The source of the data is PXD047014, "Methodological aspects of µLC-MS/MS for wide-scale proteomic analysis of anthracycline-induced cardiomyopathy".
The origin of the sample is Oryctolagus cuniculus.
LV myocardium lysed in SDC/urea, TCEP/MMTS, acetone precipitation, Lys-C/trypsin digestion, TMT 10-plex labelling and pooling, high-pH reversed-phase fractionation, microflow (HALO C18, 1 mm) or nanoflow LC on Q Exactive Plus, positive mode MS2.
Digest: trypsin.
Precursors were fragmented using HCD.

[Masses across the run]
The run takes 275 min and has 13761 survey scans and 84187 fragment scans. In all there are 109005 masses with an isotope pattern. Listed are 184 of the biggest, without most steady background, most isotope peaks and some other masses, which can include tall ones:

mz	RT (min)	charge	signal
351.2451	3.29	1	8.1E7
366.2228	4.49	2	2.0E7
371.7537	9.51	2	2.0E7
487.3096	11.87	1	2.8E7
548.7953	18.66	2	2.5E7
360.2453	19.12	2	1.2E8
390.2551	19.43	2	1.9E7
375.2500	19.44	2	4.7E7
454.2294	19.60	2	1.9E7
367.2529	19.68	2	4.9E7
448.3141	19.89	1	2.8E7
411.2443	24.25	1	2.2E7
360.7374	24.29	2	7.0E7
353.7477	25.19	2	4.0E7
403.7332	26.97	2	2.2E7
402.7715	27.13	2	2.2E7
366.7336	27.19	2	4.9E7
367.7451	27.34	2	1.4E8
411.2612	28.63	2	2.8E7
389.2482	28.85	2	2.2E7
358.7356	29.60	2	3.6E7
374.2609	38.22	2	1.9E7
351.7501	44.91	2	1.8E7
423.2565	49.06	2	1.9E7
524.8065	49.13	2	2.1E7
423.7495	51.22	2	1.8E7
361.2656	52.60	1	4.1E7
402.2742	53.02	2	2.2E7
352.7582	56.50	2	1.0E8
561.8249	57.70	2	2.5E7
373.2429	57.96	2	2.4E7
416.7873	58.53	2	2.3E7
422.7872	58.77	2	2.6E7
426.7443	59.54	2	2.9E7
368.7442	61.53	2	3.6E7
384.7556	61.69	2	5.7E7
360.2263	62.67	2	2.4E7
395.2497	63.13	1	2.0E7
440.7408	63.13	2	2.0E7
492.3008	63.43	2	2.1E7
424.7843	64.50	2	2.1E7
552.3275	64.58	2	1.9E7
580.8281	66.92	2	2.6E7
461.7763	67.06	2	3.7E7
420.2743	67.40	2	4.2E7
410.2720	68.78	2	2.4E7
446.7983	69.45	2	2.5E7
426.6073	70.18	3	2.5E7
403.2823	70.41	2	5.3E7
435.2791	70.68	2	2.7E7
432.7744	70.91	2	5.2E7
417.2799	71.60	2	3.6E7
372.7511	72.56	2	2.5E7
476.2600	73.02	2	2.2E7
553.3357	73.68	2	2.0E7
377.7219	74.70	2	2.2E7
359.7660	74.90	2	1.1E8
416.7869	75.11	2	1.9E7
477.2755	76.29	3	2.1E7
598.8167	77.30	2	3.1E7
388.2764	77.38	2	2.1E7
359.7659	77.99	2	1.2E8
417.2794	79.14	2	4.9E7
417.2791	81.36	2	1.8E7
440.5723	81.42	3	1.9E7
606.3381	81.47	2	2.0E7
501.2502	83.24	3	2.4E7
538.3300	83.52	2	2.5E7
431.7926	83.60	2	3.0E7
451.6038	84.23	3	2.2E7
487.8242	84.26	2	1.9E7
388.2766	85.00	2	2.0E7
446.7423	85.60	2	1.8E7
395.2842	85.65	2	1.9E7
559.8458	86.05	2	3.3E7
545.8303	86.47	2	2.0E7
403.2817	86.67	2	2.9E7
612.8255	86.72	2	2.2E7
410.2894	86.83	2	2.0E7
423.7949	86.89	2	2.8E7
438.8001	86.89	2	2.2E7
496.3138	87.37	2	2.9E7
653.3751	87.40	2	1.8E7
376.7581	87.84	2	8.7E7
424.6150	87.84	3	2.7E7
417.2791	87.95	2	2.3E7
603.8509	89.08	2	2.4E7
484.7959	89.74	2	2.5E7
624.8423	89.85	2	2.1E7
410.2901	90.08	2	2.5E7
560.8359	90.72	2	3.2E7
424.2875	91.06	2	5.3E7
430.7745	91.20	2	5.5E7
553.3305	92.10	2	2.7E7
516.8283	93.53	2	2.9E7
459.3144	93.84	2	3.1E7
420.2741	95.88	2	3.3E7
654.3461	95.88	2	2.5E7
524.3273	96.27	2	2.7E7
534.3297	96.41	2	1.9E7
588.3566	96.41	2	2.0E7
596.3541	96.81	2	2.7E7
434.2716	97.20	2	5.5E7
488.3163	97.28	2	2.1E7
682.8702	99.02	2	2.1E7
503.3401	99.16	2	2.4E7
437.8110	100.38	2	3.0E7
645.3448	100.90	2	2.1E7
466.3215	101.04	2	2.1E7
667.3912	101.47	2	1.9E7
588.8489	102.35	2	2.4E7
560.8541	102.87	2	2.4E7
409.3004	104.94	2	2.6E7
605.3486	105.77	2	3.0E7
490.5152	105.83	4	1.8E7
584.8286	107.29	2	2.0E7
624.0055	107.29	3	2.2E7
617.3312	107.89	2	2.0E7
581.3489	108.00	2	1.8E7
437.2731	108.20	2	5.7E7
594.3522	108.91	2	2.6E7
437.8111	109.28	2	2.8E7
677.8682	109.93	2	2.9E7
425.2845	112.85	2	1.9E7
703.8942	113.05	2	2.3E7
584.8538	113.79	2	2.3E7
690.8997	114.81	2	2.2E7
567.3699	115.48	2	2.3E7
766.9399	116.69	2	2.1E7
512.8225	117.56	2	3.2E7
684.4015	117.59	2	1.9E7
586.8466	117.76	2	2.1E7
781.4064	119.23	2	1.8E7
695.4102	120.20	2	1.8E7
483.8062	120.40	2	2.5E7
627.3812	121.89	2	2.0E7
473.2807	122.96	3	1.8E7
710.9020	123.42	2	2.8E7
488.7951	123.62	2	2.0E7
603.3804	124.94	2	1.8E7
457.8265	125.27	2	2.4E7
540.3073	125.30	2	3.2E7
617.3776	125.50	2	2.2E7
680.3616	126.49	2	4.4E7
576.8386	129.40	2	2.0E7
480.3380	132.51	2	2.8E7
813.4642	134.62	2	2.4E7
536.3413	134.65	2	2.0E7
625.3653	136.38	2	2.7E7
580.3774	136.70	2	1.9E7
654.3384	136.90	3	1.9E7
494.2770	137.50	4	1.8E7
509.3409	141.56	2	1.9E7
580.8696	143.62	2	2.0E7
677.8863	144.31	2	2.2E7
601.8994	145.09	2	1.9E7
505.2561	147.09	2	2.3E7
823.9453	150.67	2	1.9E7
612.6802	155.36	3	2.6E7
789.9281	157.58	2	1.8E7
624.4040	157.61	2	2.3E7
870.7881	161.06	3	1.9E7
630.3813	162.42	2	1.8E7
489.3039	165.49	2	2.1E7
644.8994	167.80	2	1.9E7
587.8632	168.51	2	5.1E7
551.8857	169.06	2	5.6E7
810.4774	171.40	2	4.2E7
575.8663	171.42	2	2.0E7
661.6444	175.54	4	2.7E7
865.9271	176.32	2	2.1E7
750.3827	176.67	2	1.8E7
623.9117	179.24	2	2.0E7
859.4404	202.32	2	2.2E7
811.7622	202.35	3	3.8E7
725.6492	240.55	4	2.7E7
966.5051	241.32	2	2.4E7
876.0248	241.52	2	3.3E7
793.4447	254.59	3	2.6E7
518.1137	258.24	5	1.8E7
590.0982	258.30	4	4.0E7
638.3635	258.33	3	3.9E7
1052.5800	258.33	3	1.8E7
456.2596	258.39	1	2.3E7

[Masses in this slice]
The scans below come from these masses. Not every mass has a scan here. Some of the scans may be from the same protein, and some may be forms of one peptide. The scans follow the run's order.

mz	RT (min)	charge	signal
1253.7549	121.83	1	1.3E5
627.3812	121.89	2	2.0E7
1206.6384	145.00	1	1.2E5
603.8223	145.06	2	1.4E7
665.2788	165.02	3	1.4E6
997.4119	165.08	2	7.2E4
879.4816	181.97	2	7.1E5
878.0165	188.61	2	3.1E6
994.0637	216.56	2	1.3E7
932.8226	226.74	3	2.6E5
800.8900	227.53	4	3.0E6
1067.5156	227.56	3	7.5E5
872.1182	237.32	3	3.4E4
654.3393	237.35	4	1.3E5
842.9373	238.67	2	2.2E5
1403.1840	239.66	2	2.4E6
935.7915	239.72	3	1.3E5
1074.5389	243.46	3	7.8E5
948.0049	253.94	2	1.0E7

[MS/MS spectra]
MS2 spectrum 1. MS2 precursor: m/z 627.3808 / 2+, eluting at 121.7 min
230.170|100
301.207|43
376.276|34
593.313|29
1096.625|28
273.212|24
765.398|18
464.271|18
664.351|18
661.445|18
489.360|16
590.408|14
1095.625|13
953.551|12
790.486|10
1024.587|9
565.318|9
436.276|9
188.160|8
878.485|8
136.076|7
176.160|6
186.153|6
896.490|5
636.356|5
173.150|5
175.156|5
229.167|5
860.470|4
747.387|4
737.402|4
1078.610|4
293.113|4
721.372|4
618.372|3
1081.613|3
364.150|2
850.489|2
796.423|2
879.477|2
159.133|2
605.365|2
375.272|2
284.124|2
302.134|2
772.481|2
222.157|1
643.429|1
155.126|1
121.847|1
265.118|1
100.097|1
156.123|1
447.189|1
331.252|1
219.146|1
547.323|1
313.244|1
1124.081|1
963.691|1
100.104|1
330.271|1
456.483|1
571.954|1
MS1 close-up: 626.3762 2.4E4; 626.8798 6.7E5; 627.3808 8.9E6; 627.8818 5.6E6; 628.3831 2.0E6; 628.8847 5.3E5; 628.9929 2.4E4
Peak annotations: 376.276 is y1, 489.360 is y2, 590.408 is y3, 661.445 is y4, 790.486 is y5, 953.551 is y6, 301.207 is b1, 464.271 is b2, 593.313 is b3, 664.351 is b4, 765.398 is b5, 878.485 is b6, 643.429 is y4-H2O, 772.481 is y5-H2O, 747.387 is b5-H2O, 860.470 is b6-H2O, 273.212 is a1, 436.276 is a2, 565.318 is a3, 636.356 is a4, 737.402 is a5, 850.489 is a6, 618.372 is precursor-H2O(2+), 265.118 is int YE-CO, 284.124 is int EAT-H2O, 293.113 is int YE, 302.134 is int EAT, 364.150 is int YEA, 136.076 is imm. Y, 230.170 is tag ion
Hits:
1. (tmt)-AYEATLK(tmt) - 99%
From: Albumin (ALB, P49065)

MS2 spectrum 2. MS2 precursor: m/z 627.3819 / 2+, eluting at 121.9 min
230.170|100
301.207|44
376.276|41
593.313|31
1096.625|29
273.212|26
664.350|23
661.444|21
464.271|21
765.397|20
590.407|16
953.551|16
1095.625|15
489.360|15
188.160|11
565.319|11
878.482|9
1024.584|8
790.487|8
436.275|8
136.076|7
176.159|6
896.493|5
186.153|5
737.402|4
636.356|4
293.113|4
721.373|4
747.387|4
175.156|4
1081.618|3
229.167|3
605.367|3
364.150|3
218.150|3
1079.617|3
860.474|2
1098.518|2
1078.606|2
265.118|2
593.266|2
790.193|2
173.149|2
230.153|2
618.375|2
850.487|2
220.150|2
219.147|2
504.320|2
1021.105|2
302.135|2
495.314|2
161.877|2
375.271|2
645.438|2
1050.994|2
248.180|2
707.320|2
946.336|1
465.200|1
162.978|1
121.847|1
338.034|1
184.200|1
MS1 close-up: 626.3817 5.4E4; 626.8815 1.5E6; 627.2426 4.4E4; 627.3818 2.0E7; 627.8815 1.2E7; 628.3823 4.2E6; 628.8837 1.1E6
The same precursor as scan 1 and at about the same time. The peaks in common include that scan's b5, b6, y1, y2, y3, y4, y5 and y6.
Peak annotations: 376.276 is y1, 489.360 is y2, 590.407 is y3, 661.444 is y4, 790.487 is y5, 953.551 is y6, 301.207 is b1, 464.271 is b2, 593.313 is b3, 664.350 is b4, 765.397 is b5, 878.482 is b6, 747.387 is b5-H2O, 860.474 is b6-H2O, 273.212 is a1, 436.275 is a2, 565.319 is a3, 636.356 is a4, 737.402 is a5, 850.487 is a6, 618.375 is precursor-H2O(2+), 265.118 is int YE-CO, 293.113 is int YE, 302.135 is int EAT, 364.150 is int YEA, 465.200 is int YEAT, 136.076 is imm. Y, 230.170 is tag ion
Hits:
1. (tmt)-AYEATLK(tmt) - 99%
From: Albumin (ALB, P49065)

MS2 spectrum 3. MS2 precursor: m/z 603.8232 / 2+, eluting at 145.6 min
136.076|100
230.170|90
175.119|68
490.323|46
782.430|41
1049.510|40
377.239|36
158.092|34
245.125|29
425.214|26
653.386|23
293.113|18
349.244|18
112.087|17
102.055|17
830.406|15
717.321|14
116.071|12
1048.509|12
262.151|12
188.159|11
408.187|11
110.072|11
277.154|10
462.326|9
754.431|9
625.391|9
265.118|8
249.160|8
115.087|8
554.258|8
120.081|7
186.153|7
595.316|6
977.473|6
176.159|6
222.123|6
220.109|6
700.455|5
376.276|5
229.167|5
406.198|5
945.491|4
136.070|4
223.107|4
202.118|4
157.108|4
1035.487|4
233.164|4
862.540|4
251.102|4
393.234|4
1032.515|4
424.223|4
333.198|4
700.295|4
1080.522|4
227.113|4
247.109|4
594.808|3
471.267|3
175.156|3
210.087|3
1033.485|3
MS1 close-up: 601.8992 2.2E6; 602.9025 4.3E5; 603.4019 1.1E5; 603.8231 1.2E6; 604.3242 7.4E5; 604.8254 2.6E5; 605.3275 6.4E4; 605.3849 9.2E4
Peak annotations: 175.119 is y1, 262.151 is y2, 425.214 is y3, 554.258 is y4, 717.321 is y5, 830.406 is y6, 377.239 is b1, 490.323 is b2, 653.386 is b3, 782.430 is b4, 945.491 is b5, 1032.515 is b6, 157.108 is y1-H2O, 158.092 is y1-NH3, 245.125 is y2-NH3, 408.187 is y3-NH3, 700.295 is y5-NH3, 349.244 is a1, 462.326 is a2, 625.391 is a3, 754.431 is a4, 223.107 is int YS-CO, 249.160 is int LY-CO, 251.102 is int YS, 265.118 is int YE-CO, 277.154 is int LY, 293.113 is int YE, 406.198 is int LYE, 102.055 is imm. E, 112.087 is imm. R-NH3, 120.081 is imm. F, 136.076 is imm. Y, 230.170 is tag ion
Hits:
1. (tmt)-FLYEYSR - 99%
From: Albumin (ALB, P49065)

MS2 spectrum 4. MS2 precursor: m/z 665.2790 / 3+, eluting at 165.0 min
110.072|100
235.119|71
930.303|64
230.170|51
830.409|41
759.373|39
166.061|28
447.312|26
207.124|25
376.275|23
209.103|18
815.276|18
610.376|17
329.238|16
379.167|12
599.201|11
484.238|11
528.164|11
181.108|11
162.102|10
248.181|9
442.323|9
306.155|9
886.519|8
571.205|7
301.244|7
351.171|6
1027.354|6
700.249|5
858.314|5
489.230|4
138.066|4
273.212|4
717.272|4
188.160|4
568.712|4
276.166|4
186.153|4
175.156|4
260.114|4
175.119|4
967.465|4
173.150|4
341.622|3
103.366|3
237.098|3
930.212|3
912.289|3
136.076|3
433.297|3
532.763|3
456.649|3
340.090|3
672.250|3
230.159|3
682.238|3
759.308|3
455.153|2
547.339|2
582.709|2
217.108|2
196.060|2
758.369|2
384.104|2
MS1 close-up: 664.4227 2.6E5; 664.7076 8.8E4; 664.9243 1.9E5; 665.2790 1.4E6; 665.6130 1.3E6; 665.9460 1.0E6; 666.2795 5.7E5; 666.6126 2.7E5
Peak annotations: 376.275 is y1, 447.312 is y2, 610.376 is y3, 759.373 is y4, 830.409 is y5, 967.465 is y6, 484.238 is y6(2+), 532.763 is y7(2+), 379.167 is b1, 528.164 is b2, 599.201 is b3, 700.249 is b4, 815.276 is b5, 930.303 is b6, 1027.354 is b7, 582.709 is b8(2+), 682.238 is b4-H2O, 912.289 is b6-H2O, 351.171 is a1, 571.205 is a3, 672.250 is a4, 181.108 is int HA-CO, 207.124 is int PH-CO, 209.103 is int HA, 235.119 is int PH, 306.155 is int PHA, 384.104 is int AC(mmts)Y, 455.153 is int PHAC(mmts), 110.072 is imm. H, 136.076 is imm. Y, 230.170 is tag ion
Hits:
1. (tmt)-C(mmts)C(mmts)ATDDPHAC(mmts)YAK(tmt) - 99%
From: Albumin (ALB, P49065)

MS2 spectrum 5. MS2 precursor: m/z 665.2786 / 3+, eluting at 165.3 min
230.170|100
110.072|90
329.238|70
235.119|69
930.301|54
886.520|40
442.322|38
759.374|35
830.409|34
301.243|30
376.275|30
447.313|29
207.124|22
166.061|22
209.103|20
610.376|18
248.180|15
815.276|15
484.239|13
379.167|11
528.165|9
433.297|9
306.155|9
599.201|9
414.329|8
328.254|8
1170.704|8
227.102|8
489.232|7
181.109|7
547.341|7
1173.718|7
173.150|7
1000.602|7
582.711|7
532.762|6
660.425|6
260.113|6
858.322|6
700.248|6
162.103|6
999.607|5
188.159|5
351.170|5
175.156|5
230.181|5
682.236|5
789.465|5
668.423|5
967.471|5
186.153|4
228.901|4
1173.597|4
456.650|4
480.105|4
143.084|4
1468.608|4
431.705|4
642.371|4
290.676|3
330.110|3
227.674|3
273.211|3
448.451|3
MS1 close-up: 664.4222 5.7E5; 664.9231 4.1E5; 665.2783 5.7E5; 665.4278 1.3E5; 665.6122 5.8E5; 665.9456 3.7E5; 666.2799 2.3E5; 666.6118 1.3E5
Same precursor as scan 4 and at about the same time. Recurring here: that scan's y1, y2, y3, y4, y5, y6, y6(2+) and y7(2+).
Peak annotations: 376.275 is y1, 447.313 is y2, 610.376 is y3, 759.374 is y4, 830.409 is y5, 967.471 is y6, 484.239 is y6(2+), 532.762 is y7(2+), 379.167 is b1, 528.165 is b2, 599.201 is b3, 700.248 is b4, 815.276 is b5, 930.301 is b6, 582.711 is b8(2+), 682.236 is b4-H2O, 351.170 is a1, 306.155 is int PHA, 110.072 is imm. H, 230.170 is tag ion
Hits:
1. (tmt)-C(mmts)C(mmts)ATDDPHAC(mmts)YAK(tmt) - 99%
From: Albumin (ALB, P49065)

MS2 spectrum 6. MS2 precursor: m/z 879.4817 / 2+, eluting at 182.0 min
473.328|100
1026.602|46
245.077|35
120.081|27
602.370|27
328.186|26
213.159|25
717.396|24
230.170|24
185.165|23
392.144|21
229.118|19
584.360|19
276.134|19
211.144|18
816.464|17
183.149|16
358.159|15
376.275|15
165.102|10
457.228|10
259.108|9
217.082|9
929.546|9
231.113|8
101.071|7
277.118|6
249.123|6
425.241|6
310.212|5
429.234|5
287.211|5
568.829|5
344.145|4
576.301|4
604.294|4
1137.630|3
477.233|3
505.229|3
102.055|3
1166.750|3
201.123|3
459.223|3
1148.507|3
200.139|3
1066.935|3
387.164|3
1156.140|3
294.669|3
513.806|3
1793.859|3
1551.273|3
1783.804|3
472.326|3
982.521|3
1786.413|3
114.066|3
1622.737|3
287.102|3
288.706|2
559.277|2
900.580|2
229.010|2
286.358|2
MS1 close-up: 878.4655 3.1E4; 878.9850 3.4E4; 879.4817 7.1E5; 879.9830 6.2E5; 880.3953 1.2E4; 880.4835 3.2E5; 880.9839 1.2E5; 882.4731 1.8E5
Peak annotations: 376.275 is y1, 473.328 is y2, 602.370 is y3, 717.396 is y4, 816.464 is y5, 929.546 is y6, 1026.602 is y7, 513.806 is y7(2+), 213.159 is b2, 328.186 is b3, 457.228 is b4, 604.294 is b5, 584.360 is y3-H2O, 1137.630 is y8-NH3, 568.829 is y8-H2O(2+), 185.165 is a2, 429.234 is a4, 576.301 is a5, 183.149 is int PL-CO, 201.123 is int LD-CO, 211.144 is int PL, 217.082 is int DE-CO, 229.118 is int LD, 245.077 is int DE, 249.123 is int EF-CO, 259.108 is int EF-H2O, 276.134 is int FQ, 277.118 is int EF, 310.212 is int PLV, 344.145 is int VDE, 358.159 is int LDE, 392.144 is int DEF, 425.241 is int PLVD, 505.229 is int LDEF, 101.071 is imm. Q, 102.055 is imm. E, 120.081 is imm. F, 230.170 is tag ion
Hits:
1. VLDEFQPLVDEPK(tmt) - 99%
From: Albumin (ALB, P49065)

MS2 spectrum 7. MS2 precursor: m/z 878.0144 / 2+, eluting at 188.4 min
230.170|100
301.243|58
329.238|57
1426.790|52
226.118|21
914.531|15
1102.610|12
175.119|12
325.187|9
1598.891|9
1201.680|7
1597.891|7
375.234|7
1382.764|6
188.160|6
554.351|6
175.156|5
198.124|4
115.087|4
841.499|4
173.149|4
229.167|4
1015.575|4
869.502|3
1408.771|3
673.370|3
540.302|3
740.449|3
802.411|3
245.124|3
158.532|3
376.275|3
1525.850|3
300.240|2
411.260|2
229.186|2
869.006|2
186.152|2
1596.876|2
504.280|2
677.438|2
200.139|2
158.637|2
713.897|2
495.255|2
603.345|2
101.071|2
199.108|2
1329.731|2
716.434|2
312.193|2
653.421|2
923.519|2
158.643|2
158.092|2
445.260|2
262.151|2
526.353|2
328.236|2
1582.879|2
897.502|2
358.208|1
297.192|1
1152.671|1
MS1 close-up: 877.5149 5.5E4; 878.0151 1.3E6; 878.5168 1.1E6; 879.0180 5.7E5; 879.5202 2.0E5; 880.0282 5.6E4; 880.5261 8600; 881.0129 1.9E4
Peak annotations: 175.119 is y1, 262.151 is y2, 375.234 is y3, 504.280 is y4, 603.345 is y5, 716.434 is y6, 914.531 is y8, 1015.575 is y9, 1102.610 is y10, 1201.680 is y11, 1329.731 is y12, 1426.790 is y13, 713.897 is y13(2+), 329.238 is b1, 554.351 is b3, 653.421 is b4, 740.449 is b5, 841.499 is b6, 1152.671 is b9, 158.092 is y1-NH3, 245.124 is y2-NH3, 358.208 is y3-NH3, 897.502 is y8-NH3, 1408.771 is y13-H2O, 301.243 is a1, 526.353 is a3, 869.006 is precursor-H2O(2+), 869.502 is precursor-NH3(2+), 198.124 is int PQ-CO, 199.108 is int TP, 226.118 is int PQ, 312.193 is int PTL, 325.187 is int PQV, 411.260 is int PTLV, 540.302 is int PTLVE, 101.071 is imm. Q, 230.170 is tag ion
Hits:
1. (tmt)-VPQVSTPTLVEISR - 99%
From: Albumin (ALB, P49065)

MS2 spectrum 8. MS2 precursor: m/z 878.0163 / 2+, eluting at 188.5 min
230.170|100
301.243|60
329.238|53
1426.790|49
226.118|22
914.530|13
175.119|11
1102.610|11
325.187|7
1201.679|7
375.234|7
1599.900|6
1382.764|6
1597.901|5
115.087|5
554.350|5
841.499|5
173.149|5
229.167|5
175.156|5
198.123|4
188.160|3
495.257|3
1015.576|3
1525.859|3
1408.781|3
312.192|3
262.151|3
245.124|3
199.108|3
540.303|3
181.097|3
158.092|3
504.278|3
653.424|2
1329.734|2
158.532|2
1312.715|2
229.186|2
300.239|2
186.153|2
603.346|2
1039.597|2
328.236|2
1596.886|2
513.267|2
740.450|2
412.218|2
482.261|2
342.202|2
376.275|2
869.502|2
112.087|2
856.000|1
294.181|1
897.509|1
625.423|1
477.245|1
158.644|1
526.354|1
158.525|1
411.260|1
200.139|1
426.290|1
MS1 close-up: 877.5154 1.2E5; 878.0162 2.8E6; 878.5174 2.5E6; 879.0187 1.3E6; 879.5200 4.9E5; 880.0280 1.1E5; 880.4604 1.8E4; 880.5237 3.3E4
The same precursor as scan 7 and at about the same time. Shared peaks include scan 7's y4, y5, y8, y9, y10, y11, y12 and y13.
Peak annotations: 175.119 is y1, 262.151 is y2, 375.234 is y3, 504.278 is y4, 603.346 is y5, 914.530 is y8, 1015.576 is y9, 1102.610 is y10, 1201.679 is y11, 1329.734 is y12, 1426.790 is y13, 329.238 is b1, 426.290 is b2, 554.350 is b3, 653.424 is b4, 740.450 is b5, 841.499 is b6, 1039.597 is b8, 158.092 is y1-NH3, 245.124 is y2-NH3, 897.509 is y8-NH3, 1312.715 is y12-NH3, 1408.781 is y13-H2O, 301.243 is a1, 526.354 is a3, 625.423 is a4, 869.502 is precursor-NH3(2+), 181.097 is int TP-H2O, 198.123 is int PQ-CO, 199.108 is int TP, 226.118 is int PQ, 294.181 is int PTL-H2O, 312.192 is int PTL, 325.187 is int PQV, 342.202 is int LVE, 411.260 is int PTLV, 412.218 is int PQVS, 513.267 is int PQVST, 540.303 is int PTLVE, 112.087 is imm. R-NH3, 230.170 is tag ion
Hits:
1. (tmt)-VPQVSTPTLVEISR - 99%
From: Albumin (ALB, P49065)

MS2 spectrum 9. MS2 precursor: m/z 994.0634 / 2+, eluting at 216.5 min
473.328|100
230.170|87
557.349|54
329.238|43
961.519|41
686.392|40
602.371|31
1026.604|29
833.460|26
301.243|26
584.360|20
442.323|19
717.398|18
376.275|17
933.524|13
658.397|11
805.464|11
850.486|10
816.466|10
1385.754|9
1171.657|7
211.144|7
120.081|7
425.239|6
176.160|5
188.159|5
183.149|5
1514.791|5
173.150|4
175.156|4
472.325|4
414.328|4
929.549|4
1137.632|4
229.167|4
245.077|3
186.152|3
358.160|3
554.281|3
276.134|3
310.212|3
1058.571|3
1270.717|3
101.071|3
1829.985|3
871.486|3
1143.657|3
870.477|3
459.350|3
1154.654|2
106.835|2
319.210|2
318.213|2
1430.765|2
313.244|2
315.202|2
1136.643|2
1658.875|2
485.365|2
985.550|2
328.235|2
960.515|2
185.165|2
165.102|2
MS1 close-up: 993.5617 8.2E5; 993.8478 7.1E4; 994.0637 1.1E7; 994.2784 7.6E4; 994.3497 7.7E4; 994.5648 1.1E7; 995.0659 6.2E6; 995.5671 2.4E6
Compared with scan 6, the neutral mass is about 229.16 Da heavier. The peaks in common include that scan's y1, y2, y3, y4, y5, y6 and y7. Shifted by that mass: scan 6's b2 to 442.323, b3 to 557.349, b4 to 686.392, b5 to 833.460.
Peak annotations: 376.275 is y1, 473.328 is y2, 602.371 is y3, 717.398 is y4, 816.466 is y5, 929.549 is y6, 1026.604 is y7, 1154.654 is y8, 1430.765 is y10, 1658.875 is y12, 329.238 is b1, 442.323 is b2, 557.349 is b3, 686.392 is b4, 833.460 is b5, 961.519 is b6, 1058.571 is b7, 1171.657 is b8, 1270.717 is b9, 1385.754 is b10, 1514.791 is b11, 584.360 is y3-H2O, 1136.643 is y8-H2O, 1137.632 is y8-NH3, 301.243 is a1, 414.328 is a2, 658.397 is a4, 805.464 is a5, 933.524 is a6, 1143.657 is a8, 985.550 is precursor-NH3(2+), 183.149 is int PL-CO, 211.144 is int PL, 245.077 is int DE, 276.134 is int FQ, 310.212 is int PLV, 358.160 is int LDE, 425.239 is int PLVD, 554.281 is int PLVDE, 101.071 is imm. Q, 120.081 is imm. F, 230.170 is tag ion
Hits:
1. (tmt)-VLDEFQPLVDEPK(tmt) - 99%
From: Albumin (ALB, P49065)

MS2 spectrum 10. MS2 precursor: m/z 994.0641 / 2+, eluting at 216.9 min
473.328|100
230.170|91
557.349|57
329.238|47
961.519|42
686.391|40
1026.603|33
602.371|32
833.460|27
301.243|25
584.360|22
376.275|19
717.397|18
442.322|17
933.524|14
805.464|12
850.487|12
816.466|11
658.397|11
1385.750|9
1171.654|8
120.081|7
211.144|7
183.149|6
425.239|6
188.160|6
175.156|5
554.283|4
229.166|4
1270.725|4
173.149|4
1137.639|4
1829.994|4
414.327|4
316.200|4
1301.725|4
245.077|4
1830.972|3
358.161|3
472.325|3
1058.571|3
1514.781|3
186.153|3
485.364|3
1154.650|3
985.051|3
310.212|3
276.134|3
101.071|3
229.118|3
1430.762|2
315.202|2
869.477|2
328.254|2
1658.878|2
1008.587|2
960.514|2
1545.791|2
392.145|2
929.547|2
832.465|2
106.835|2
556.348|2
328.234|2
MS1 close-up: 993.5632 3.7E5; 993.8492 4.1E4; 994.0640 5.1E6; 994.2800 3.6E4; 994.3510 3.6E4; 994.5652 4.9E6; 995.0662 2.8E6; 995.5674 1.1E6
The same precursor as scan 9 and at about the same time. Shared peaks include scan 9's y3, y4, y5, y6, y7, y8, y10 and y12.
Peak annotations: 376.275 is y1, 473.328 is y2, 602.371 is y3, 717.397 is y4, 816.466 is y5, 929.547 is y6, 1026.603 is y7, 1154.650 is y8, 1301.725 is y9, 1430.762 is y10, 1545.791 is y11, 1658.878 is y12, 329.238 is b1, 442.322 is b2, 557.349 is b3, 686.391 is b4, 833.460 is b5, 961.519 is b6, 1058.571 is b7, 1171.654 is b8, 1270.725 is b9, 1385.750 is b10, 1514.781 is b11, 584.360 is y3-H2O, 1008.587 is y7-H2O, 1137.639 is y8-NH3, 301.243 is a1, 414.327 is a2, 658.397 is a4, 805.464 is a5, 933.524 is a6, 985.051 is precursor-H2O(2+), 183.149 is int PL-CO, 211.144 is int PL, 229.118 is int LD, 245.077 is int DE, 276.134 is int FQ, 310.212 is int PLV, 358.161 is int LDE, 392.145 is int DEF, 425.239 is int PLVD, 554.283 is int PLVDE, 101.071 is imm. Q, 120.081 is imm. F, 230.170 is tag ion
Hits:
1. (tmt)-VLDEFQPLVDEPK(tmt) - 99%
From: Albumin (ALB, P49065)

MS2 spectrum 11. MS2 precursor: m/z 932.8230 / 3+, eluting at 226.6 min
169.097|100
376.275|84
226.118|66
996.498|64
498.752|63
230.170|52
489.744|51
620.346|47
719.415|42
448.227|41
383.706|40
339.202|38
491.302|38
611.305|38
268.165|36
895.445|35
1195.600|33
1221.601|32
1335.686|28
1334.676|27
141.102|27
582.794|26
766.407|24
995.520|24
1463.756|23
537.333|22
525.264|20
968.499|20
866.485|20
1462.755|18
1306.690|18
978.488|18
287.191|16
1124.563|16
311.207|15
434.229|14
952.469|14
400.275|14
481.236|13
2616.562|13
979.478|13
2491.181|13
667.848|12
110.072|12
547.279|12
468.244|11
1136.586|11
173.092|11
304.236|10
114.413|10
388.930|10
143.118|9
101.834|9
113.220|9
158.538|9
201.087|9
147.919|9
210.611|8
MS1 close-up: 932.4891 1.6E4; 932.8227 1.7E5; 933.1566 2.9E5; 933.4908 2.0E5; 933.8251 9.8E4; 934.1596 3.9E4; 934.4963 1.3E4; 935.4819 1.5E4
Peak annotations: 376.275 is y1, 491.302 is y2, 620.346 is y3, 719.415 is y4, 866.485 is y5, 995.520 is y6, 1124.563 is y7, 1195.600 is y8, 1462.755 is y11, 287.191 is b1, 400.275 is b2, 537.333 is b3, 766.407 is b5, 383.706 is b5(2+), 895.445 is b6, 448.227 is b6(2+), 996.498 is b7, 498.752 is b7(2+), 547.279 is b8(2+), 582.794 is b9(2+), 1221.601 is b10, 611.305 is b10(2+), 1334.676 is b11, 667.848 is b11(2+), 978.488 is b7-H2O, 979.478 is b7-NH3, 489.744 is b7-H2O(2+), 968.499 is a7, 1306.690 is a11, 141.102 is int PA-CO, 169.097 is int PA, 173.092 is int AE-CO, 201.087 is int AE, 226.118 is int PAG, 268.165 is int GLP, 339.202 is int PAGL, 468.244 is int PAVAE, 110.072 is imm. H, 230.170 is tag ion, 1335.686 is b11 13C, 1463.756 is y11 13C
Hits:
1. (tmt)-GLHNDETPAGLPAVAEEFVEDK(tmt) - 99%
From: Albumin (ALB, P49065)

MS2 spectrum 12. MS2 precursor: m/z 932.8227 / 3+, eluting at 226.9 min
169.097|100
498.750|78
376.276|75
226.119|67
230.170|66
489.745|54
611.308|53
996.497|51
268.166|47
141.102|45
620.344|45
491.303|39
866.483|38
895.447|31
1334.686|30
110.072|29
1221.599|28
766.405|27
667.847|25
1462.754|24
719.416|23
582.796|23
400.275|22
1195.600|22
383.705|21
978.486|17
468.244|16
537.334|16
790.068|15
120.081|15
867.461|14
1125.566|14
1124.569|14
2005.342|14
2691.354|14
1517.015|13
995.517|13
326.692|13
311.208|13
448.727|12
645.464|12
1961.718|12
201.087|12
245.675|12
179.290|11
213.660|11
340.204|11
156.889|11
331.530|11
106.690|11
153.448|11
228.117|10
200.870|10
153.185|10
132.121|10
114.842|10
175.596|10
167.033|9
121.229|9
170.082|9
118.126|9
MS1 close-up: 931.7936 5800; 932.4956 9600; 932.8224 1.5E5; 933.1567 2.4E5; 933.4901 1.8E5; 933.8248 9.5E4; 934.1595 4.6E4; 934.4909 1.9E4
Same precursor as scan 11 and at about the same time. The peaks in common include scan 11's y2, y3, y4, y5, y6, y7, y8 and y11.
Peak annotations: 376.276 is y1, 491.303 is y2, 620.344 is y3, 719.416 is y4, 866.483 is y5, 995.517 is y6, 1124.569 is y7, 1195.600 is y8, 1462.754 is y11, 400.275 is b2, 537.334 is b3, 766.405 is b5, 383.705 is b5(2+), 895.447 is b6, 996.497 is b7, 498.750 is b7(2+), 582.796 is b9(2+), 1221.599 is b10, 611.308 is b10(2+), 1334.686 is b11, 667.847 is b11(2+), 978.486 is b7-H2O, 489.745 is b7-H2O(2+), 141.102 is int PA-CO, 169.097 is int PA, 201.087 is int AE, 226.119 is int PAG, 268.166 is int GLP, 468.244 is int PAVAE, 110.072 is imm. H, 120.081 is imm. F, 230.170 is tag ion, 1125.566 is y7 13C
Hits:
1. (tmt)-GLHNDETPAGLPAVAEEFVEDK(tmt) - 99%
From: Albumin (ALB, P49065)

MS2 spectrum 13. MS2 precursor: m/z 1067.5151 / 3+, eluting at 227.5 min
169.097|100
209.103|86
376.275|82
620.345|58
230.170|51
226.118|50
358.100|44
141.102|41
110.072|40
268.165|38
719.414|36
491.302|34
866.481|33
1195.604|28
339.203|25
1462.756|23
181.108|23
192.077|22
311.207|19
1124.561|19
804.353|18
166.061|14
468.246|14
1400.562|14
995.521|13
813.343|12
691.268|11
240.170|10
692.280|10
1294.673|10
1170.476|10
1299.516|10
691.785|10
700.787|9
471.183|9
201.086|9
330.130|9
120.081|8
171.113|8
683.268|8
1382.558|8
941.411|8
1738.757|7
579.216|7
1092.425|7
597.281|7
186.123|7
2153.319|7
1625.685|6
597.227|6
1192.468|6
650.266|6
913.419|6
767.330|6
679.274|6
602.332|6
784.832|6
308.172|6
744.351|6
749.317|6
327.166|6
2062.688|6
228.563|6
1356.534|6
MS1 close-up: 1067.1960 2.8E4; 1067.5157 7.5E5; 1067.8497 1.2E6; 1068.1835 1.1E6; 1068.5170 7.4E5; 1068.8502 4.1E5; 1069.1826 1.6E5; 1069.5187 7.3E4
Relative to scan 11, this peptide measures about 404.08 Da heavier. Shared peaks include that scan's y2, y3, y4, y5, y6, y7, y8 and y11. Moved by the same mass: that scan's b1 to 691.268 (b6 here), b2 to 804.353 (b7 here), b3 to 941.411 (b8 here), b5 to 1170.476 (b10 here), b6 to 1299.516 (b11 here).
Peak annotations: 376.275 is y1, 491.302 is y2, 620.345 is y3, 719.414 is y4, 866.481 is y5, 995.521 is y6, 1124.561 is y7, 1195.604 is y8, 1294.673 is y9, 1462.756 is y11, 209.103 is b2, 358.100 is b3, 471.183 is b4, 691.268 is b6, 804.353 is b7, 941.411 is b8, 1170.476 is b10, 1299.516 is b11, 650.266 is b11(2+), 1400.562 is b12, 700.787 is b12(2+), 749.317 is b13(2+), 784.832 is b14(2+), 1625.685 is b15, 813.343 is b15(2+), 1738.757 is b16, 602.332 is y3-H2O, 1382.558 is b12-H2O, 691.785 is b12-H2O(2+), 692.280 is b12-NH3(2+), 181.108 is a2, 913.419 is a8, 141.102 is int PA-CO, 169.097 is int PA, 171.113 is int GL, 201.086 is int AE, 226.118 is int PAG, 268.165 is int GLP, 308.172 is int GLH, 327.166 is int TPAG, 330.130 is int AEE, 339.203 is int PAGL, 468.246 is int PAVAE, 110.072 is imm. H, 120.081 is imm. F, 230.170 is tag ion
Hits:
1. AHC(mmts)IYGLHNDETPAGLPAVAEEFVEDK(tmt) - 99%
From: Albumin (ALB, P49065)

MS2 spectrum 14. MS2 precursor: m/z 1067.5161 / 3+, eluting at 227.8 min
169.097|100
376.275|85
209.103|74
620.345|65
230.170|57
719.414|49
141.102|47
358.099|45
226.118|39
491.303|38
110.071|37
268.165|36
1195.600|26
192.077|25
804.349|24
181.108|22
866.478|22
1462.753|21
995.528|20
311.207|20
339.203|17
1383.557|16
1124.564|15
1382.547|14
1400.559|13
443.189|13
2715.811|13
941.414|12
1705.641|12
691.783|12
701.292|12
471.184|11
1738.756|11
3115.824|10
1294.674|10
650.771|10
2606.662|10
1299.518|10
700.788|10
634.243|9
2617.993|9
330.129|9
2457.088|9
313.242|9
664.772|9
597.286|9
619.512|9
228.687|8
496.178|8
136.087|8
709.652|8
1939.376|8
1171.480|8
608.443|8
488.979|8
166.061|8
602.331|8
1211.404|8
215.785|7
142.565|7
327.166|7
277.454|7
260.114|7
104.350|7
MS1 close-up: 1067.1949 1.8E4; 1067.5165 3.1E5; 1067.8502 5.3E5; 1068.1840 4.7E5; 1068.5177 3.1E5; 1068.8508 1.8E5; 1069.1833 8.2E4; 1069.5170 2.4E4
Same precursor as scan 13 and at about the same time. The peaks in common include scan 13's y3, y4, y5, y6, y7, y8, y9 and y11.
Peak annotations: 376.275 is y1, 491.303 is y2, 620.345 is y3, 719.414 is y4, 866.478 is y5, 995.528 is y6, 1124.564 is y7, 1195.600 is y8, 1294.674 is y9, 1462.753 is y11, 209.103 is b2, 358.099 is b3, 471.184 is b4, 634.243 is b5, 804.349 is b7, 941.414 is b8, 1299.518 is b11, 1400.559 is b12, 700.788 is b12(2+), 1738.756 is b16, 602.331 is y3-H2O, 1382.547 is b12-H2O, 1383.557 is b12-NH3, 691.783 is b12-H2O(2+), 181.108 is a2, 443.189 is a4, 141.102 is int PA-CO, 169.097 is int PA, 226.118 is int PAG, 268.165 is int GLP, 327.166 is int TPAG, 330.129 is int AEE, 339.203 is int PAGL, 496.178 is int HNDE, 597.286 is int PAVAEE, 110.071 is imm. H, 230.170 is tag ion, 701.292 is b12(2+) 13C
Hits:
1. AHC(mmts)IYGLHNDETPAGLPAVAEEFVEDK(tmt) - 99%
From: Albumin (ALB, P49065)

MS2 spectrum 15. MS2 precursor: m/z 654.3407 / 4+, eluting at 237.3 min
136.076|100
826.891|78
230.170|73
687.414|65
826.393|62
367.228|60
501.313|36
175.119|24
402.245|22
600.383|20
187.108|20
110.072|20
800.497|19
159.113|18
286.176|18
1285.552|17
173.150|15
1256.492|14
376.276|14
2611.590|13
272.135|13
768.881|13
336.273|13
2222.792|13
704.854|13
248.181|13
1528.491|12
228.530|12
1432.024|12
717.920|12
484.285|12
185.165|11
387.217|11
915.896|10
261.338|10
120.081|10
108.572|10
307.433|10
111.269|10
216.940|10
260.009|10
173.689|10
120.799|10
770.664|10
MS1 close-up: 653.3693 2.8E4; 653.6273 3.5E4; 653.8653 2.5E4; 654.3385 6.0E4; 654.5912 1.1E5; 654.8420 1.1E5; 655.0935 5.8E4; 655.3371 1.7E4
Peak annotations: 175.119 is y1, 402.245 is y3, 501.313 is y4, 600.383 is y5, 687.414 is y6, 800.497 is y7, 367.228 is b1, 387.217 is b8(3+), 768.881 is b11(2+), 826.393 is b12(2+), 272.135 is y2-NH3, 484.285 is y4-NH3, 159.113 is int SV-CO, 187.108 is int SV, 286.176 is int SVV, 110.072 is imm. H, 136.076 is imm. Y, 230.170 is tag ion, 826.891 is b12(2+) 13C
Hits:
1. (tmt)-HPEAERLPC(mmts)VEDYLSVVLNR - 99%
From: Albumin (ALB, P49065)

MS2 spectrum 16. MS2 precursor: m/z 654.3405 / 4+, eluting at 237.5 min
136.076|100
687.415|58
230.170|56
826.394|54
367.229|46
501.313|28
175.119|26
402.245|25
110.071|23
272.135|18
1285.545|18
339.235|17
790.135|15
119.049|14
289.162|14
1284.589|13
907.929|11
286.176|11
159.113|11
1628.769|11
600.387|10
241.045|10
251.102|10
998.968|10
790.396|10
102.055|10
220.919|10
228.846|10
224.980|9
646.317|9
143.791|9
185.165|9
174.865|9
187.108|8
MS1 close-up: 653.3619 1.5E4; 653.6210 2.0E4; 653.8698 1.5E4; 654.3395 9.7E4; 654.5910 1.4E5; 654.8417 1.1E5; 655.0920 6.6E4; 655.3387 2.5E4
Same precursor as scan 15 and at about the same time. Shared peaks include that scan's b1, b12(2+), y1, y3, y4, y5 and y6.
Peak annotations: 175.119 is y1, 289.162 is y2, 402.245 is y3, 501.313 is y4, 600.387 is y5, 687.415 is y6, 367.229 is b1, 826.394 is b12(2+), 907.929 is b13(2+), 272.135 is y2-NH3, 646.317 is b9-NH3(2+), 998.968 is b15-H2O(2+), 339.235 is a1, 159.113 is int SV-CO, 187.108 is int SV, 286.176 is int SVV, 102.055 is imm. E, 110.071 is imm. H, 136.076 is imm. Y, 230.170 is tag ion
Hits:
1. (tmt)-HPEAERLPC(mmts)VEDYLSVVLNR - 90%
From: Albumin (ALB, P49065)

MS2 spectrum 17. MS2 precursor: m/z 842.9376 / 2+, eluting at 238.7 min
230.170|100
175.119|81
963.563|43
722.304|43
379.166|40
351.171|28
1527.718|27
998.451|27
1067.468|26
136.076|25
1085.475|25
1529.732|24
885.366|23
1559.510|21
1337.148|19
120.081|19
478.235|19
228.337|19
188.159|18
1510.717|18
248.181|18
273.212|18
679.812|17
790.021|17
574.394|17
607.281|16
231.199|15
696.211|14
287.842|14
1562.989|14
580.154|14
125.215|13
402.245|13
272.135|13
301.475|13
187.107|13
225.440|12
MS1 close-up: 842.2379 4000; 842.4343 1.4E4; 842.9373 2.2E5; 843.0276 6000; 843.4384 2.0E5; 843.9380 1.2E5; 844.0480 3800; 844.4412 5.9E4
Peak annotations: 175.119 is y1, 402.245 is y3, 963.563 is y8, 379.166 is b1, 478.235 is b2, 607.281 is b3, 722.304 is b4, 885.366 is b5, 998.451 is b6, 1085.475 is b7, 272.135 is y2-NH3, 1067.468 is b7-H2O, 351.171 is a1, 187.107 is int SV, 136.076 is imm. Y, 230.170 is tag ion
Hits:
1. (tmt)-C(mmts)VEDYLSVVLNR - 99%
From: Albumin (ALB, P49065)

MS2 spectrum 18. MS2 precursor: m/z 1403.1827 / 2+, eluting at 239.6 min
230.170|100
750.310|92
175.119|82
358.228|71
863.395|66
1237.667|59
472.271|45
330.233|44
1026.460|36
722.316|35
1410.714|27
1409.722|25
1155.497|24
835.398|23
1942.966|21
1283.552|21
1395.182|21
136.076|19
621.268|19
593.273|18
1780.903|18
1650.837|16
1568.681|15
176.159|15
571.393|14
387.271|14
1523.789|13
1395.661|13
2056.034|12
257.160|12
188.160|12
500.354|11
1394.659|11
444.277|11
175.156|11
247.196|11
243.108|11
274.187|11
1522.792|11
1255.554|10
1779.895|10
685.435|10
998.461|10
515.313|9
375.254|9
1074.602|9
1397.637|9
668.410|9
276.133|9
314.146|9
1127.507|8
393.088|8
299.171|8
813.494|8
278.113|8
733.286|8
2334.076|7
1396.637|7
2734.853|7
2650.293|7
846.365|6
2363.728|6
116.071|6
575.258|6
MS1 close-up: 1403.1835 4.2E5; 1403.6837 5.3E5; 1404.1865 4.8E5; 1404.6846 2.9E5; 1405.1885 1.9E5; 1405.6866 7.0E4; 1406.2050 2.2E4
Peak annotations: 175.119 is y1, 274.187 is y2, 387.271 is y3, 500.354 is y4, 571.393 is y5, 685.435 is y6, 813.494 is y7, 1074.602 is y9, 1237.667 is y10, 1409.722 is y12, 1522.792 is y13, 1779.895 is y15, 1942.966 is y16, 2056.034 is y17, 2334.076 is y19, 358.228 is b1, 472.271 is b2, 621.268 is b3, 750.310 is b4, 863.395 is b5, 1026.460 is b6, 1155.497 is b7, 1283.552 is b8, 1396.637 is b9, 1568.681 is b11, 257.160 is y2-NH3, 668.410 is y6-NH3, 733.286 is b4-NH3, 846.365 is b5-NH3, 330.233 is a1, 444.277 is a2, 593.273 is a3, 722.316 is a4, 835.398 is a5, 998.461 is a6, 1127.507 is a7, 1394.659 is precursor-NH3(2+), 243.108 is int QN, 276.133 is int FQ, 278.113 is int YN, 299.171 is int QLG, 314.146 is int QNA, 393.088 is int NC(mmts)E, 136.076 is imm. Y, 230.170 is tag ion, 1397.637 is b9 13C, 1410.714 is y12 13C, 1523.789 is y13 13C, 1780.903 is y15 13C
Hits:
1. (tmt)-QNC(mmts)ELYEQLGDYNFQNALLVR - 99%
From: Albumin (ALB, P49065)

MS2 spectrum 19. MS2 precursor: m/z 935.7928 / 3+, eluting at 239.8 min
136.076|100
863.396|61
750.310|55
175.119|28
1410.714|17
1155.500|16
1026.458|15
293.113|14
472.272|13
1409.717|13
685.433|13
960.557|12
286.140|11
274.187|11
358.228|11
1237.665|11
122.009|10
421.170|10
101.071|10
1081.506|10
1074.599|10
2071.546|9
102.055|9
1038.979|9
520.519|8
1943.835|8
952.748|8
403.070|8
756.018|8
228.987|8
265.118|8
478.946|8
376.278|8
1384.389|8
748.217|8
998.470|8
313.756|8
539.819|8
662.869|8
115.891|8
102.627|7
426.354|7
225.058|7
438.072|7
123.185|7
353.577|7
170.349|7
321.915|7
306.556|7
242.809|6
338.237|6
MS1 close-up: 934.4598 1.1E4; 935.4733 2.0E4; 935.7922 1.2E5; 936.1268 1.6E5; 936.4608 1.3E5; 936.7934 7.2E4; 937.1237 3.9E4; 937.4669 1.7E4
The same neutral mass as scan 18, at another charge and at about the same time. Recurring here: scan 18's b6, b7, y1, y2, y6, y9, y10 and y12.
Peak annotations: 175.119 is y1, 274.187 is y2, 685.433 is y6, 960.557 is y8, 1074.599 is y9, 1237.665 is y10, 1409.717 is y12, 358.228 is b1, 472.272 is b2, 750.310 is b4, 863.396 is b5, 1026.458 is b6, 1155.500 is b7, 265.118 is int YE-CO, 286.140 is int LGD, 293.113 is int YE, 421.170 is int YEQ, 101.071 is imm. Q, 102.055 is imm. E, 136.076 is imm. Y, 1410.714 is y12 13C
Hits:
1. (tmt)-QNC(mmts)ELYEQLGDYNFQNALLVR - 99%
From: Albumin (ALB, P49065)

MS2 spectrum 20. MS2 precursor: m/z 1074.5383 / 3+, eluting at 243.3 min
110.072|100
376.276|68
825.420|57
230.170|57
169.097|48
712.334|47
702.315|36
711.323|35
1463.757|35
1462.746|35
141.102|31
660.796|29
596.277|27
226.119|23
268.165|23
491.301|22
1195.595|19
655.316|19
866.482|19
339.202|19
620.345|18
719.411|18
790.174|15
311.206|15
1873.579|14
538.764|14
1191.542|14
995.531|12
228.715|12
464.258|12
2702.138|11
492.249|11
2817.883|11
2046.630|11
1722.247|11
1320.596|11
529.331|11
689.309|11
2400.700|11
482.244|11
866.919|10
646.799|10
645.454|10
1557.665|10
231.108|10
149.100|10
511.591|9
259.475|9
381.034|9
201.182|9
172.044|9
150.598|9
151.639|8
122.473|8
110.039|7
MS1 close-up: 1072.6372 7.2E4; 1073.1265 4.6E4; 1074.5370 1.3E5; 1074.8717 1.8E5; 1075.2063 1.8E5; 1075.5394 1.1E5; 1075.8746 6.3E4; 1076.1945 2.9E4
Relative to scan 14, this peptide measures about 21.07 Da heavier. Shared peaks include that scan's y1, y2, y3, y4, y5, y6, y8 and y11. Shifted by that mass, divided by the ion's charge: scan 14's b4 to 492.249 (b2 here), b5 to 655.316 (b3 here), b7 to 825.420 (b5 here), b11 to 1320.596 (b9 here), b12(2+) to 711.323 (b10(2+) here).
Peak annotations: 376.276 is y1, 491.301 is y2, 620.345 is y3, 719.411 is y4, 866.482 is y5, 995.531 is y6, 1195.595 is y8, 1462.746 is y11, 492.249 is b2, 655.316 is b3, 712.334 is b4, 825.420 is b5, 538.764 is b7(2+), 1191.542 is b8, 596.277 is b8(2+), 1320.596 is b9, 660.796 is b9(2+), 711.323 is b10(2+), 702.315 is b10-H2O(2+), 464.258 is a2, 141.102 is int PA-CO, 169.097 is int PA, 226.119 is int PAG, 268.165 is int GLP, 339.202 is int PAGL, 110.072 is imm. H, 230.170 is tag ion, 1463.757 is y11 13C
Hits:
1. (tmt)-C(mmts)IYGLHNDETPAGLPAVAEEFVEDK(tmt) - 99%
From: Albumin (ALB, P49065)

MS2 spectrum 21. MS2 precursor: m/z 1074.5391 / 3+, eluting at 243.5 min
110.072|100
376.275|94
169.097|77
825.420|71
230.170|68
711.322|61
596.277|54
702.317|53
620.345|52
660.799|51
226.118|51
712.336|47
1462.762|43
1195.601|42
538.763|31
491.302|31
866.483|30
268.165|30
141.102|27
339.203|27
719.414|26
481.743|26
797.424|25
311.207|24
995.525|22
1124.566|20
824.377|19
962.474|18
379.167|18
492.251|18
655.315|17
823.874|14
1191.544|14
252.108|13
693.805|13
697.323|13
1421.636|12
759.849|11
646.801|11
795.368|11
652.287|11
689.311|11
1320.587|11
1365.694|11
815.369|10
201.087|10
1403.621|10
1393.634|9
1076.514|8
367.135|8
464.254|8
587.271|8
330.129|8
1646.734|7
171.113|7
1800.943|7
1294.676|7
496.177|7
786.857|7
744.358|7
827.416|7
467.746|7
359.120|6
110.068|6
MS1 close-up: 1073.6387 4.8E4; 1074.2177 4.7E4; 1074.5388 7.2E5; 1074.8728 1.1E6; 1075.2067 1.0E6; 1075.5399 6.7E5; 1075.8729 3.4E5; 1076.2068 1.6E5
Same precursor as scan 20 and at about the same time. Recurring here: that scan's y1, y2, y3, y4, y5, y6, y8 and y11.
Peak annotations: 376.275 is y1, 491.302 is y2, 620.345 is y3, 719.414 is y4, 866.483 is y5, 995.525 is y6, 1124.566 is y7, 1195.601 is y8, 1294.676 is y9, 1462.762 is y11, 1800.943 is y15, 379.167 is b1, 492.251 is b2, 655.315 is b3, 712.336 is b4, 825.420 is b5, 962.474 is b6, 481.743 is b6(2+), 1076.514 is b7, 538.763 is b7(2+), 1191.544 is b8, 596.277 is b8(2+), 1320.587 is b9, 660.799 is b9(2+), 1421.636 is b10, 711.322 is b10(2+), 759.849 is b11(2+), 795.368 is b12(2+), 823.874 is b13(2+), 587.271 is b8-H2O(2+), 652.287 is b9-NH3(2+), 1403.621 is b10-H2O, 702.317 is b10-H2O(2+), 786.857 is b12-NH3(2+), 815.369 is b13-NH3(2+), 464.254 is a2, 797.424 is a5, 1393.634 is a10, 141.102 is int PA-CO, 169.097 is int PA, 171.113 is int GL, 201.087 is int AE, 226.118 is int PAG, 252.108 is int HN, 268.165 is int GLP, 330.129 is int AEE, 339.203 is int PAGL, 359.120 is int NDE, 367.135 is int HND, 496.177 is int HNDE, 110.072 is imm. H, 230.170 is tag ion, 824.377 is b13(2+) 13C
Hits:
1. (tmt)-C(mmts)IYGLHNDETPAGLPAVAEEFVEDK(tmt) - 99%
From: Albumin (ALB, P49065)

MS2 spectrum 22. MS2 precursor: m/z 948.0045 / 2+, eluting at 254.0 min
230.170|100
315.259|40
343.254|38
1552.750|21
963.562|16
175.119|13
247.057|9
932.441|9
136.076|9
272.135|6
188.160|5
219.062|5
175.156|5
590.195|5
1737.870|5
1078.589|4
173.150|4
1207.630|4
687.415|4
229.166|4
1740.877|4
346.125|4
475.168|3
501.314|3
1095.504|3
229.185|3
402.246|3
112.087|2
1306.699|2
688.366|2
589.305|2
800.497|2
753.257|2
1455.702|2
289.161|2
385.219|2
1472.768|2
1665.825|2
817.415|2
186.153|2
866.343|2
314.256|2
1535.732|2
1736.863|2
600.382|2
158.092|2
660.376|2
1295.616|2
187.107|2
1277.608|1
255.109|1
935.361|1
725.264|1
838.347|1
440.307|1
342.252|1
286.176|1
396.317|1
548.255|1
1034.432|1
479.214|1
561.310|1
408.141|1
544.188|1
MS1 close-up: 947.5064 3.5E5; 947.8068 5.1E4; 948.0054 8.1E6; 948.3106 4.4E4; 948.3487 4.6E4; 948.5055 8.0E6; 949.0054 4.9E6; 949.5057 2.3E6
Compared with scan 17, the neutral mass is about 210.13 Da heavier. Shared peaks include scan 17's y1, y3 and y8. Shifted by that mass: scan 17's b1 to 589.305 (b3 here), b2 to 688.366 (b4 here), b3 to 817.415 (b5 here), b4 to 932.441 (b6 here), b5 to 1095.504 (b7 here).
Peak annotations: 175.119 is y1, 289.161 is y2, 402.246 is y3, 501.314 is y4, 600.382 is y5, 687.415 is y6, 800.497 is y7, 963.562 is y8, 1078.589 is y9, 1207.630 is y10, 1306.699 is y11, 1455.702 is y12, 1552.750 is y13, 343.254 is b1, 440.307 is b2, 589.305 is b3, 688.366 is b4, 817.415 is b5, 932.441 is b6, 1095.504 is b7, 1295.616 is b9, 158.092 is y1-NH3, 272.135 is y2-NH3, 385.219 is y3-NH3, 1535.732 is y13-NH3, 1277.608 is b9-H2O, 315.259 is a1, 561.310 is a3, 660.376 is a4, 187.107 is int SV, 219.062 is int PC(mmts)-CO, 247.057 is int PC(mmts), 286.176 is int SVV, 346.125 is int PC(mmts)V, 408.141 is int EDY, 475.168 is int PC(mmts)VE, 479.214 is int DYLS, 590.195 is int PC(mmts)VED, 753.257 is int PC(mmts)VEDY, 112.087 is imm. R-NH3, 136.076 is imm. Y, 230.170 is tag ion
Hits:
1. (tmt)-LPC(mmts)VEDYLSVVLNR - 99%
From: Albumin (ALB, P49065)

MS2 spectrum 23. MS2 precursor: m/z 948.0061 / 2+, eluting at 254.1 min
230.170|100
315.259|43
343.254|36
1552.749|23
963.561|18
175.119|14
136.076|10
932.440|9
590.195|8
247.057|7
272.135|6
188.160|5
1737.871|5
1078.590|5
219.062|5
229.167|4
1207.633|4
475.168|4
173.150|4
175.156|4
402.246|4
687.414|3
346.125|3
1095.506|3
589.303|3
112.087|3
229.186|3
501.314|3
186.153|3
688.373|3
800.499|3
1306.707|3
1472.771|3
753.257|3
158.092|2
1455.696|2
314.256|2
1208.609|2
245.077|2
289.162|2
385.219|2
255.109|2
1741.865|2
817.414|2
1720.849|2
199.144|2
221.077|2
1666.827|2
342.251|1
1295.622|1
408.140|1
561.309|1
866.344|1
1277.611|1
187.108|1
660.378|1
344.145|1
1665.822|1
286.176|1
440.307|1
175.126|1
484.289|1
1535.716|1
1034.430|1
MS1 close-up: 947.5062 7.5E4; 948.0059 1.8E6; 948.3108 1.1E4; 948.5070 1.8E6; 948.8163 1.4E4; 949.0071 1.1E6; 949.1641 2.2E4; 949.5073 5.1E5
The same precursor as scan 22 and at about the same time. Recurring here: scan 22's y6, y7, y8, y9, y10, y11, y12 and y13.
Peak annotations: 175.119 is y1, 289.162 is y2, 402.246 is y3, 501.314 is y4, 687.414 is y6, 800.499 is y7, 963.561 is y8, 1078.590 is y9, 1207.633 is y10, 1306.707 is y11, 1455.696 is y12, 1552.749 is y13, 343.254 is b1, 440.307 is b2, 589.303 is b3, 688.373 is b4, 817.414 is b5, 932.440 is b6, 1095.506 is b7, 1295.622 is b9, 158.092 is y1-NH3, 272.135 is y2-NH3, 385.219 is y3-NH3, 484.289 is y4-NH3, 1535.716 is y13-NH3, 1277.611 is b9-H2O, 315.259 is a1, 561.309 is a3, 660.378 is a4, 187.108 is int SV, 199.144 is int VV, 219.062 is int PC(mmts)-CO, 245.077 is int ED, 247.057 is int PC(mmts), 286.176 is int SVV, 344.145 is int VED, 346.125 is int PC(mmts)V, 408.140 is int EDY, 475.168 is int PC(mmts)VE, 590.195 is int PC(mmts)VED, 753.257 is int PC(mmts)VEDY, 112.087 is imm. R-NH3, 136.076 is imm. Y, 230.170 is tag ion
Hits:
1. (tmt)-LPC(mmts)VEDYLSVVLNR - 99%
From: Albumin (ALB, P49065)

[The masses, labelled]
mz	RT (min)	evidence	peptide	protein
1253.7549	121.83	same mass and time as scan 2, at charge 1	(tmt)-AYEATLK(tmt)	ALB
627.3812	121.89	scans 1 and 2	(tmt)-AYEATLK(tmt)	ALB
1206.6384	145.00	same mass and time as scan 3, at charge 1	(tmt)-FLYEYSR	ALB
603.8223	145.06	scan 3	(tmt)-FLYEYSR	ALB
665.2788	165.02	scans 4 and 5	(tmt)-C(mmts)C(mmts)ATDDPHAC(mmts)YAK(tmt)	ALB
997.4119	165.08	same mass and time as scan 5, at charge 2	(tmt)-C(mmts)C(mmts)ATDDPHAC(mmts)YAK(tmt)	ALB
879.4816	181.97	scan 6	VLDEFQPLVDEPK(tmt)	ALB
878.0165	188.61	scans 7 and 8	(tmt)-VPQVSTPTLVEISR	ALB
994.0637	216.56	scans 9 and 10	(tmt)-VLDEFQPLVDEPK(tmt)	ALB
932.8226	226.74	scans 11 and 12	(tmt)-GLHNDETPAGLPAVAEEFVEDK(tmt)	ALB
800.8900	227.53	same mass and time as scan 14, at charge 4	AHC(mmts)IYGLHNDETPAGLPAVAEEFVEDK(tmt)	ALB
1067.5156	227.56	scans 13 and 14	AHC(mmts)IYGLHNDETPAGLPAVAEEFVEDK(tmt)	ALB
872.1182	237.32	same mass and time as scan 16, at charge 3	(tmt)-HPEAERLPC(mmts)VEDYLSVVLNR	ALB
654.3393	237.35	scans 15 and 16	(tmt)-HPEAERLPC(mmts)VEDYLSVVLNR	ALB
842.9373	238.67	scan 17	(tmt)-C(mmts)VEDYLSVVLNR	ALB
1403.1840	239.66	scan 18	(tmt)-QNC(mmts)ELYEQLGDYNFQNALLVR	ALB
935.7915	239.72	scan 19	(tmt)-QNC(mmts)ELYEQLGDYNFQNALLVR	ALB
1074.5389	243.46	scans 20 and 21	(tmt)-C(mmts)IYGLHNDETPAGLPAVAEEFVEDK(tmt)	ALB
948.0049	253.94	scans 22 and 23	(tmt)-LPC(mmts)VEDYLSVVLNR	ALB

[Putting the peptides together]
- Scans 1, 2, 3, 4, 5, 6, 7, 8, 9, 10, 11, 12, 13, 14, 15, 16, 17, 18, 19, 20, 21, 22 and 23: 12 peptides of Albumin (ALB, P49065). These scans cover residues 311-337, 354-360, 376-382, 384-409, 414-434, 439-452 and 464-483 of its 608 residues.